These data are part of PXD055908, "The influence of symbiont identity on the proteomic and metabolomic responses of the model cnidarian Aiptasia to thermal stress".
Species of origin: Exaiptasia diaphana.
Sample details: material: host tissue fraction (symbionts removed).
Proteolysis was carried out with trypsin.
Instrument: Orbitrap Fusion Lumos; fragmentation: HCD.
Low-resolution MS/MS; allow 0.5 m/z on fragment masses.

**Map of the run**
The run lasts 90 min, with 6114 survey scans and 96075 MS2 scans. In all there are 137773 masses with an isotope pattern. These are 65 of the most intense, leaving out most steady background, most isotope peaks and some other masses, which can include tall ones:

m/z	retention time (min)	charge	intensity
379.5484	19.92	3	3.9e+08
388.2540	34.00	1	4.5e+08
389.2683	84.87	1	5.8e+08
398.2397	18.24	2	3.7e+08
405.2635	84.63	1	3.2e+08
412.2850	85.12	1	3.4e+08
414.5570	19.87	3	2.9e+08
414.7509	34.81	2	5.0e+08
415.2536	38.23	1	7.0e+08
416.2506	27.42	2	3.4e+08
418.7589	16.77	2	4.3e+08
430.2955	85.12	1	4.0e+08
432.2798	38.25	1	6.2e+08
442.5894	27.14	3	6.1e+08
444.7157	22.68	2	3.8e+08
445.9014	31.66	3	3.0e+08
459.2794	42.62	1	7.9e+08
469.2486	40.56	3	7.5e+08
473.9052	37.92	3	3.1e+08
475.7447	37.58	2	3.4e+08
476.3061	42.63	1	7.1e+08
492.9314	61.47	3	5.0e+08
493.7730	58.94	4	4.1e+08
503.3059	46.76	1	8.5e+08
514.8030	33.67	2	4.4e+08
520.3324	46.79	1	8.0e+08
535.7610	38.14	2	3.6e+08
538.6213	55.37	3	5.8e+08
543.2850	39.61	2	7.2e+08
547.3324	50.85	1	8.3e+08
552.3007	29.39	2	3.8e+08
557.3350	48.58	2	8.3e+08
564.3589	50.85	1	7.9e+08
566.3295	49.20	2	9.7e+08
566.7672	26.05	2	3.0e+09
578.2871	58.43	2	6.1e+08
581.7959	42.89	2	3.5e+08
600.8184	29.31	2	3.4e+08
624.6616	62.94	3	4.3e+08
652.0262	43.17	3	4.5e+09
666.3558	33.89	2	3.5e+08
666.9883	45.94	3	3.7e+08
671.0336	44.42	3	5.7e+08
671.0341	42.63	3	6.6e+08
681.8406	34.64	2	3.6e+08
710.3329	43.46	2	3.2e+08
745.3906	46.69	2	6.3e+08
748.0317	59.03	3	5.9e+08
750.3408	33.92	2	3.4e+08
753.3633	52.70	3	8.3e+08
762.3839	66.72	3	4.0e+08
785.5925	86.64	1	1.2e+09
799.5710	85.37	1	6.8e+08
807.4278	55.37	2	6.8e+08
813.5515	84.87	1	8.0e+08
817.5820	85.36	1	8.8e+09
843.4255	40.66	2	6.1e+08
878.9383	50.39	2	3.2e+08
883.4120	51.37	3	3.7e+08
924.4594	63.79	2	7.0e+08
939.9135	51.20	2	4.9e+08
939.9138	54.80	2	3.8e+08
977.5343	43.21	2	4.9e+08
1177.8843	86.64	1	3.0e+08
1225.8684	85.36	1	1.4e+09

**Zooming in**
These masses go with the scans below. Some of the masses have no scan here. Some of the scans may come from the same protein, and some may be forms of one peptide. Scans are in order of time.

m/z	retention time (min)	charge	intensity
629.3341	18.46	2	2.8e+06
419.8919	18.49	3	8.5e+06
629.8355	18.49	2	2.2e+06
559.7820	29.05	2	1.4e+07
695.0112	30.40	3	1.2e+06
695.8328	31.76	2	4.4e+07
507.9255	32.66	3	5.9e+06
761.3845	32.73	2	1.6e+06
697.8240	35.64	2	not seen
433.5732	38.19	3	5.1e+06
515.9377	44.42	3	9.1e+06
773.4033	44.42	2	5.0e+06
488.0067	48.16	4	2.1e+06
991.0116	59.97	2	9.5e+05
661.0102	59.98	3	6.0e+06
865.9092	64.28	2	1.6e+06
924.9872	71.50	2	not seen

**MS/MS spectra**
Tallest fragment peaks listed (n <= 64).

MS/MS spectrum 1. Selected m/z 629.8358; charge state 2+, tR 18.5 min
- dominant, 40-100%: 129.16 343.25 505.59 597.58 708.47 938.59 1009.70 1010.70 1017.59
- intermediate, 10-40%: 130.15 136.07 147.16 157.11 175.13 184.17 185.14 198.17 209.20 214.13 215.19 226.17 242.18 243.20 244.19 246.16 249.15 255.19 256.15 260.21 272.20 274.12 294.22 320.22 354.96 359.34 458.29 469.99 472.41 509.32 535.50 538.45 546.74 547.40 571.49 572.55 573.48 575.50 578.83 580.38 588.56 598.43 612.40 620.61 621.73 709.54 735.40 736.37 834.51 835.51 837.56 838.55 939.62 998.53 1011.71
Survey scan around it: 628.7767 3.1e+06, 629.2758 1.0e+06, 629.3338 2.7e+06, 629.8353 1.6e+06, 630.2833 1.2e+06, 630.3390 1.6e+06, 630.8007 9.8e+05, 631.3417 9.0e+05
Annotated peaks: y1 (175.13) | y2 (246.16) | y3 (359.34) | y4 (472.41) | y5 (571.49) | y6 (708.47) | y6++ (354.96) | y7 (837.56) | y8 (938.59) | y8++ (469.99) | y9 (1009.70) | y9++ (505.59) | y10++ (578.83) | b2 (249.15) | b3 (320.22) | y1-H2O (157.11) | p-H2O++ (620.61) | y6 isotope (709.54) | y7 isotope (838.55) | y8 isotope (939.62) | y9 isotope (1010.70)
Candidate sequences:
* TM[Oxidation]ATEHVILAR picked at isotope +1 | 0.99

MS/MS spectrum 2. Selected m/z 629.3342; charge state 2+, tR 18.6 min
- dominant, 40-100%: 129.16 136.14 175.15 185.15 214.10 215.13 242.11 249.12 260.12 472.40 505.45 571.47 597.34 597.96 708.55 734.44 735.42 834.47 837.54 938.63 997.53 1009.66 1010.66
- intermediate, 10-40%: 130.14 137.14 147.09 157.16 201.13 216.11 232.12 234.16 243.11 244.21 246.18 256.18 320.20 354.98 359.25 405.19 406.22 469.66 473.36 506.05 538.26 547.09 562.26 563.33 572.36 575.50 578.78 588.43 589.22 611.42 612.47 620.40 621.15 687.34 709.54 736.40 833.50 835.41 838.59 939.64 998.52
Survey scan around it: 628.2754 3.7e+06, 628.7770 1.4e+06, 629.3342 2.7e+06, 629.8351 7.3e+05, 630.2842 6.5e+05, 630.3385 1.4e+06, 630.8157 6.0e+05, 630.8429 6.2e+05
Annotated peaks: y1 (175.15) | y2 (246.18) | y3 (359.25) | y4 (472.40) | y5 (571.47) | y6 (708.55) | y6++ (354.98) | y7 (837.54) | y8 (938.63) | y9 (1009.66) | y9++ (505.45) | y10++ (578.78) | b2 (249.12) | b3 (320.20) | b6 (687.34) | y1-H2O (157.16) | p-H2O++ (620.40) | y4 isotope (473.36) | y6 isotope (709.54) | y7 isotope (838.59) | y8 isotope (939.64) | y9 isotope (1010.66)
Candidate sequences:
* TM[Oxidation]ATEHVILAR | 0.99

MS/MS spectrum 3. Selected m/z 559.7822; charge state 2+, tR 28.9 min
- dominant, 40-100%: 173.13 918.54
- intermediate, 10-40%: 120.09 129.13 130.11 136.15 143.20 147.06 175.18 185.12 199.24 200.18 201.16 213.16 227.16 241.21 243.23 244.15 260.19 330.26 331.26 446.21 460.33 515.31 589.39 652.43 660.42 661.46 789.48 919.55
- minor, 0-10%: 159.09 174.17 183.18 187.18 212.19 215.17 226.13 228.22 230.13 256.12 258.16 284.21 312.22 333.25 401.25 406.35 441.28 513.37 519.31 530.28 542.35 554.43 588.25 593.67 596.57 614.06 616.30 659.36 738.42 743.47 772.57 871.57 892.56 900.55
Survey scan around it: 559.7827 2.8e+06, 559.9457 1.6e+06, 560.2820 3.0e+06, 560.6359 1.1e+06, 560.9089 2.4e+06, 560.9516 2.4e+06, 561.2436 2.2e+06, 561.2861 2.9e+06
Annotated peaks: y1 (147.06) | y2 (260.19) | y3 (331.26) | y4 (460.33) | y5 (589.39) | y6 (660.42) | y7 (789.48) | y8 (918.54) | b2 (201.16) | b3 (330.26) | b5 (530.28) | b6 (659.36) | y1-H2O (129.13) | y2-NH3 (243.23) | b2-H2O (183.18) | b3-H2O (312.22) | b4-H2O (441.28) | a2 (173.13) | y6 isotope (661.46) | y8 isotope (919.55)
Candidate sequences:
* SIEEAEEAIK | 0.99

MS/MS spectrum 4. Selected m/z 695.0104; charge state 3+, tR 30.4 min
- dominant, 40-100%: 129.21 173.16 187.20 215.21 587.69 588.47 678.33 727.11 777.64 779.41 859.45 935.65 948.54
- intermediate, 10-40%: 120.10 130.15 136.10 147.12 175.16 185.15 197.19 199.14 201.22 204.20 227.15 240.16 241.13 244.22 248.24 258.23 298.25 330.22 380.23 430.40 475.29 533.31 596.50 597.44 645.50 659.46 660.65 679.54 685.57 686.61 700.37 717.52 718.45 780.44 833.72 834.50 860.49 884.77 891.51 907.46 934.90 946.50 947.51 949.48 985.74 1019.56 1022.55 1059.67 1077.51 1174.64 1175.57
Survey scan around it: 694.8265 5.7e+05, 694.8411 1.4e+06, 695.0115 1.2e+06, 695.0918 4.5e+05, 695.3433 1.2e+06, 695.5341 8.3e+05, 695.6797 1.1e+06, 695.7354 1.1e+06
Annotated peaks: y1 (147.12) | y2 (248.24) | y7 (834.50) | y8 (891.51) | y9 (1019.56) | y13++ (727.11) | y14++ (777.64) | y16++ (884.77) | y17++ (934.90) | y18++ (985.74) | b2 (215.21) | y1-H2O (129.21) | b2-H2O (197.19) | b3-H2O (298.25) | b7-H2O (700.37) | a2 (187.20)
Candidate sequences:
* ITTTLTSDAC[Carbamidomethyl]KGTENEITK | 0.99

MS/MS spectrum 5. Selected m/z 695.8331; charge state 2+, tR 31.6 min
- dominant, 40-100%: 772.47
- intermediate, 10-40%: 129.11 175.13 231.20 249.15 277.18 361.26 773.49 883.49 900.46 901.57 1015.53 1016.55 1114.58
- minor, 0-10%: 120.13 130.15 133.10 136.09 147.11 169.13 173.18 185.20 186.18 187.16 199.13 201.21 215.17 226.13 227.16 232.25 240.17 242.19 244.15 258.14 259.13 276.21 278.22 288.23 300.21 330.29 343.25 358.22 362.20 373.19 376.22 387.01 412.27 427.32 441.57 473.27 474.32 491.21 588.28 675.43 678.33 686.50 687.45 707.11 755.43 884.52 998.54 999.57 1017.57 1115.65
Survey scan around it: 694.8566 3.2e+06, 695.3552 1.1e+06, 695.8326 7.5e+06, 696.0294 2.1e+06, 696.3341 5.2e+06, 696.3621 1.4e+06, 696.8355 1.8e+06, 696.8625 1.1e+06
Annotated peaks: y1 (175.13) | y3 (361.26) | y4 (474.32) | y5 (588.28) | y6 (675.43) | y7 (772.47) | y8 (900.46) | y9 (1015.53) | y10 (1114.58) | b2 (277.18) | b3 (376.22) | b4 (491.21) | y3-H2O (343.25) | y7-NH3 (755.43) | y8-NH3 (883.49) | y9-NH3 (998.54) | b2-H2O (259.13) | b3-H2O (358.22) | b4-H2O (473.27) | a2 (249.15) | immonium F (120.13) | y3 isotope (362.20) | y7 isotope (773.49) | y8-NH3 isotope (884.52) | y8 isotope (901.57) | y9 isotope (1016.55) | y10 isotope (1115.65)
Candidate sequences:
* EFVDQPSNIGER | 0.98

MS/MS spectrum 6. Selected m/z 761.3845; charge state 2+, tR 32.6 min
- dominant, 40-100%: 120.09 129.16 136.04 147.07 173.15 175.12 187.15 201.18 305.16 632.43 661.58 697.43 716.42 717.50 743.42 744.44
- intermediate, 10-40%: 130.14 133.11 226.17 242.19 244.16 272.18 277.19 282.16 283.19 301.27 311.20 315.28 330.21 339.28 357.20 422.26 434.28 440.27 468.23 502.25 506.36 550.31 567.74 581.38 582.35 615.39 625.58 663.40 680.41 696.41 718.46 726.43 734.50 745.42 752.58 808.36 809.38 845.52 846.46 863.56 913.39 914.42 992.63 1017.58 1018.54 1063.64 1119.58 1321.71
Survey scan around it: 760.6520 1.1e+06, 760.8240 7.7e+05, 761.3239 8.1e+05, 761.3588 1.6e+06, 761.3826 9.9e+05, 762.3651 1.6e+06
Against scan 3, this peptide measures about 403.20 Da heavier. Shared peaks include scan 3's b2, b3 and y1. Moved by the same mass: scan 3's y2 to 663.40 (y6 here), y3 to 734.50 (y7 here), y4 to 863.56 (y8 here), y5 to 992.63 (y9 here), y6 to 1063.64 (y10 here).
Annotated peaks: y1 (147.07) | y4 (422.26) | y5 (550.31) | y6 (663.40) | y7 (734.50) | y8 (863.56) | y9 (992.63) | y10 (1063.64) | y12 (1321.71) | y12++ (661.58) | b2 (201.18) | b3 (330.21) | y1-H2O (129.16) | a2 (173.15) | a5 (502.25) | p-H2O++ (752.58)
Candidate sequences:
* SIEEAEEAIKSSTK | 0.99

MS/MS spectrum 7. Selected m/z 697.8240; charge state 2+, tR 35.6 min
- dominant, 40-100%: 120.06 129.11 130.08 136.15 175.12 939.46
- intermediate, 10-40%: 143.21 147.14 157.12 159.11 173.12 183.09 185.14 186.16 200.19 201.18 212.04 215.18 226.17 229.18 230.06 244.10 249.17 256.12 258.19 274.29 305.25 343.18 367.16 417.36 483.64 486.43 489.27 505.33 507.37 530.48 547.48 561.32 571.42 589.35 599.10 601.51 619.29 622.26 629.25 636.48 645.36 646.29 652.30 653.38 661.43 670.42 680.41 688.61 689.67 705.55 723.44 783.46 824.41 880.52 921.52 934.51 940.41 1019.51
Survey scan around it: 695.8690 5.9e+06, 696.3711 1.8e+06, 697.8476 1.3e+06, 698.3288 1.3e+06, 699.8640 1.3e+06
Annotated peaks: y1 (147.14) | y4 (507.37) | y5 (622.26) | y6 (723.44) | y7 (824.41) | y8 (939.46) | b2 (229.18) | b3 (343.18) | b5 (571.42) | y1-H2O (129.11) | y4-H2O (489.27) | a2 (201.18) | immonium W (159.11) | y8 isotope (940.41)
Candidate sequences:
* IDNLDTTDSSWK | 0.99

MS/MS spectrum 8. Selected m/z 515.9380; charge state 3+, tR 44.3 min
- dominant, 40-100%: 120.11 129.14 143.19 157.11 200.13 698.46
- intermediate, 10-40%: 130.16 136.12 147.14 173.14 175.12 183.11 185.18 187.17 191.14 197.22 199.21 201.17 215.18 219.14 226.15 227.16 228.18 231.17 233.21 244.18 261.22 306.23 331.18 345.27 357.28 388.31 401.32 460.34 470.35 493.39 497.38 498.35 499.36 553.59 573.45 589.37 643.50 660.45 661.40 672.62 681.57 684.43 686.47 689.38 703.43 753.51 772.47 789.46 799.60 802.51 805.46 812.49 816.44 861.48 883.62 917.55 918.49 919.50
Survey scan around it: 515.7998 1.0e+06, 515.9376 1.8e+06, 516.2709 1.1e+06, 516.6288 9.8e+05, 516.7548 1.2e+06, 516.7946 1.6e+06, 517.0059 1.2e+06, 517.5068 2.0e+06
Relative to scan 3, this peptide measures about 427.24 Da heavier. Recurring here: that scan's y1, y3, y4, y5, y6, y7 and y8.
Annotated peaks: y1 (147.14) | y3 (331.18) | y4 (460.34) | y5 (589.37) | y6 (660.45) | y7 (789.46) | y8 (918.49) | y12++ (681.57) | b2 (185.18) | y1-H2O (129.14) | b5-H2O (497.38) | a2 (157.11)
Candidate sequences:
* AIDKSIEEAEEAIK | 0.99

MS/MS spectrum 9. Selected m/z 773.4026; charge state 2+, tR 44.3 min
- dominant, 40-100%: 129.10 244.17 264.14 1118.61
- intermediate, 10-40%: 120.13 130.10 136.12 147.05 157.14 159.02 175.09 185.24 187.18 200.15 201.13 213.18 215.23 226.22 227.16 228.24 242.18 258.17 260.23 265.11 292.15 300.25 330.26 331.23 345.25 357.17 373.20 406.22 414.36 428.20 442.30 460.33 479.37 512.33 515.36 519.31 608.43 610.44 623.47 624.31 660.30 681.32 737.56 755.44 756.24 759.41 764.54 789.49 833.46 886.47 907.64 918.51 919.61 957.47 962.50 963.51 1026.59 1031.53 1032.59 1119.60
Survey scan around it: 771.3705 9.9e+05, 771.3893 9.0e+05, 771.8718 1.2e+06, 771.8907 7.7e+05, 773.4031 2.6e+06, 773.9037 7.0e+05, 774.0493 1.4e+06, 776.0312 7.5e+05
The same neutral mass as scan 8, at another charge and at about the same time. Recurring here: scan 8's b2, y1, y3, y4, y6, y7 and y8.
Annotated peaks: y1 (147.05) | y2 (260.23) | y3 (331.23) | y4 (460.33) | y6 (660.30) | y7 (789.49) | y8 (918.51) | y9 (1031.53) | y10 (1118.61) | b2 (185.24) | b3 (300.25) | b4 (428.20) | b5 (515.36) | b8 (886.47) | b9 (957.47) | y1-H2O (129.10) | y2-H2O (242.18) | y4-H2O (442.30) | b6-H2O (610.44) | a2 (157.14) | p-H2O++ (764.54) | y8 isotope (919.61) | y9 isotope (1032.59) | y10 isotope (1119.60)
Candidate sequences:
* AIDKSIEEAEEAIK | 0.99

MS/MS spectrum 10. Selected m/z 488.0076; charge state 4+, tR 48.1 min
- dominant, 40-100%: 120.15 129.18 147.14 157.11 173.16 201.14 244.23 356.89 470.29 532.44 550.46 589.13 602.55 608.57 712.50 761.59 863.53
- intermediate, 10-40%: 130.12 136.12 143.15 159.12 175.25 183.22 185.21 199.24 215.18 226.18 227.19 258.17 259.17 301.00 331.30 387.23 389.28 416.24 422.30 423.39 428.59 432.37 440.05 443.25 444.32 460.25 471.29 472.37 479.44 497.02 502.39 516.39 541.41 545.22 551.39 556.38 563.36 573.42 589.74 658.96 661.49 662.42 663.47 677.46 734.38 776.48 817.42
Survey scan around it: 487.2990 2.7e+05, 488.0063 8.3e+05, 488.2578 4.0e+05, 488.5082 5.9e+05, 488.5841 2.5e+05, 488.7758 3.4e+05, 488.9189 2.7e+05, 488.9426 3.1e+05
Against scan 8, the neutral mass is about 403.21 Da heavier. Recurring here: that scan's b2 and y1. Moved by the same mass: scan 8's y3 to 734.38 (y7 here), y4 to 863.53 (y8 here).
Annotated peaks: y1 (147.14) | y4 (422.30) | y5 (550.46) | y6 (663.47) | y7 (734.38) | y8 (863.53) | y8++ (432.37) | y9++ (497.02) | y10++ (532.44) | y12++ (661.49) | y14++ (761.59) | y16+++ (589.13) | b2 (185.21) | b5++ (258.17) | b9++ (479.44) | b11++ (608.57) | y1-H2O (129.18) | a2 (157.11)
Candidate sequences:
* AIDKSIEEAEEAIKSSTK | 0.99

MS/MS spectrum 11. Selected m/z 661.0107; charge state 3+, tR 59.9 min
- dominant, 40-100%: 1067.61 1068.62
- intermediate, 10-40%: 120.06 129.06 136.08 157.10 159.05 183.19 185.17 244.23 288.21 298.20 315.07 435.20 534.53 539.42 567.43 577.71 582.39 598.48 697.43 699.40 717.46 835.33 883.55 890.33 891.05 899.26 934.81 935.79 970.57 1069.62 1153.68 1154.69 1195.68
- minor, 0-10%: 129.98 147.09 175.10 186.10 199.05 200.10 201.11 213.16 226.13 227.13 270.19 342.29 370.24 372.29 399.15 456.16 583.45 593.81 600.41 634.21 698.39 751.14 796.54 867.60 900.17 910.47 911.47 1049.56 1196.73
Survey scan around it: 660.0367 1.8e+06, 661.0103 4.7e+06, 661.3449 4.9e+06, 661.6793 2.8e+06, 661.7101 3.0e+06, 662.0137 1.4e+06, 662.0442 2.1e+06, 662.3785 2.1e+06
Annotated peaks: y1 (175.10) | y2 (288.21) | y3 (435.20) | y4 (582.39) | y5 (697.43) | y6 (796.54) | y7 (883.55) | y8 (970.57) | y9 (1067.61) | y9++ (534.53) | y10 (1195.68) | y10++ (598.48) | y15++ (899.26) | y16++ (934.81) | b2 (185.17) | b4 (370.24) | b6 (600.41) | y2-H2O (270.19) | y9-H2O (1049.56) | a4 (342.29) | immonium F (120.06) | immonium W (159.05) | y4 isotope (583.45) | y5 isotope (698.39) | y9 isotope (1068.62) | y10 isotope (1196.73)
Candidate sequences:
* LAQGETWKPSSVDFFLR | 0.99

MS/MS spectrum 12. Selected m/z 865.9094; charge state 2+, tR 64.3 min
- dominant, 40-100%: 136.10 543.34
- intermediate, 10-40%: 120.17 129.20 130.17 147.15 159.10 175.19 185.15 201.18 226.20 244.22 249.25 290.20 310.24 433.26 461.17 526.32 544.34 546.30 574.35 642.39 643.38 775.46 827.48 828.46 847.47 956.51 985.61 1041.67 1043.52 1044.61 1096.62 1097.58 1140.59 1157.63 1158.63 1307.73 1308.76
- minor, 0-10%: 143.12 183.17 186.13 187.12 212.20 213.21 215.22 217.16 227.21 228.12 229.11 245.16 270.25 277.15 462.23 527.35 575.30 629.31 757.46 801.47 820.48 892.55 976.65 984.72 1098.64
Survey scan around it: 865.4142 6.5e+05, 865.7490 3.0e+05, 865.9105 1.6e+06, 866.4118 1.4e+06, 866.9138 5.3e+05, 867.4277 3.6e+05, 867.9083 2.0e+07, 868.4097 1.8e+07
Annotated peaks: y1 (175.19) | y2 (290.20) | y5 (543.34) | y6 (642.39) | y8 (827.48) | y9 (956.51) | y10 (1043.52) | y11 (1157.63) | b3 (461.17) | b4 (574.35) | b6 (775.46) | y5-NH3 (526.32) | y11-NH3 (1140.59) | y14-H2O++ (801.47) | b6-H2O (757.46) | a2 (270.25) | a3 (433.26) | a4 (546.30) | immonium Y (136.10) | immonium W (159.10) | b3 isotope (462.23) | y5 isotope (544.34) | b4 isotope (575.30) | y6 isotope (643.38) | y8 isotope (828.46) | y10 isotope (1044.61) | y11 isotope (1158.63)
Candidate sequences:
* [Gln->pyro-Glu]-QWYINSEGQVPGVDR | 0.99

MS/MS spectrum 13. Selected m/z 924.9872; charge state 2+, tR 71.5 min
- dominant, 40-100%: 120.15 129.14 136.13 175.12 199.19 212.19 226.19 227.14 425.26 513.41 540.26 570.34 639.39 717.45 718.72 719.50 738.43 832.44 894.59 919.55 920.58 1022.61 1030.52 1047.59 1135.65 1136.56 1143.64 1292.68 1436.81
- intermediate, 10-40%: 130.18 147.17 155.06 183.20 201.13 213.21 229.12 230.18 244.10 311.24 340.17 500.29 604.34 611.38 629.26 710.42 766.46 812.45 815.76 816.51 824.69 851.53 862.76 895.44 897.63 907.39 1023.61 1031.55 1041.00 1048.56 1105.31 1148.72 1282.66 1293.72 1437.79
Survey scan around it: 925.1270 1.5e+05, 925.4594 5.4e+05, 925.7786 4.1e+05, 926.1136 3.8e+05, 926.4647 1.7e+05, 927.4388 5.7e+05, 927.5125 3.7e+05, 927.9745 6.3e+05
Annotated peaks: y1 (175.12) | y3 (425.26) | y4 (540.26) | y6 (766.46) | y7 (894.59) | y8 (1022.61) | y9 (1135.65) | y10 (1282.66) | y12 (1436.81) | y14++ (824.69) | b2 (201.13) | y2-H2O (244.10) | y14-H2O++ (815.76) | b2-H2O (183.20) | immonium F (120.15) | immonium Y (136.13) | y7 isotope (895.44) | y8 isotope (1023.61) | y12 isotope (1437.79)
Candidate sequences:
* ISPNPGFLQQLIDYSR picked at isotope +1 | 0.99

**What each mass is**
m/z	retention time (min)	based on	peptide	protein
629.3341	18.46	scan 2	TM[Oxidation]ATEHVILAR	Uncharacterized protein (A0A913X305)
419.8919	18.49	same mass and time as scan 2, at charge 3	TM[Oxidation]ATEHVILAR	Uncharacterized protein (A0A913X305)
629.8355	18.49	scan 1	TM[Oxidation]ATEHVILAR picked at isotope +1	Uncharacterized protein (A0A913X305)
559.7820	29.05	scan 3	SIEEAEEAIK	Uncharacterized protein (A0A913X305)
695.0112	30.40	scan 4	ITTTLTSDAC[Carbamidomethyl]KGTENEITK	P/Homo B domain-containing protein (A0A913X931)
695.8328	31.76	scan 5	EFVDQPSNIGER	Uncharacterized protein (A0A913X305)
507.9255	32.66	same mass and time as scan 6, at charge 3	SIEEAEEAIKSSTK	Uncharacterized protein (A0A913X305)
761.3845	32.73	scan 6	SIEEAEEAIKSSTK	Uncharacterized protein (A0A913X305)
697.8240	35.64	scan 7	IDNLDTTDSSWK	P/Homo B domain-containing protein (A0A913X931)
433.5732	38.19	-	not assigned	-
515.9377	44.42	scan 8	AIDKSIEEAEEAIK	Uncharacterized protein (A0A913X305)
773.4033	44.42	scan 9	AIDKSIEEAEEAIK	Uncharacterized protein (A0A913X305)
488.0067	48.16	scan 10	AIDKSIEEAEEAIKSSTK	Uncharacterized protein (A0A913X305)
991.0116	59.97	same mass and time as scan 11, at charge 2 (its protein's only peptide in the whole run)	LAQGETWKPSSVDFFLR	Uncharacterized protein (A0A913WVN1) (rests on one peptide)
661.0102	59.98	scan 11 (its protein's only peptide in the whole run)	LAQGETWKPSSVDFFLR	Uncharacterized protein (A0A913WVN1) (rests on one peptide)
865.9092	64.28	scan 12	[Gln->pyro-Glu]-QWYINSEGQVPGVDR	P/Homo B domain-containing protein (A0A913X931)
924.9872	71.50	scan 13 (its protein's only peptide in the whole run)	ISPNPGFLQQLIDYSR picked at isotope +1	Dual specificity protein phosphatase (A0A913WVX9) (rests on one peptide)

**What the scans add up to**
- Scans 1, 2, 3, 5, 6, 8, 9 and 10: 6 peptides of Uncharacterized protein (A0A913X305). These scans cover residues 49-71 and 160-177 of its 285 residues.
- Scans 4, 7 and 12: 3 peptides of P/Homo B domain-containing protein (A0A913X931). These scans cover residues 154-168, 443-454 and 510-528 of its 702 residues.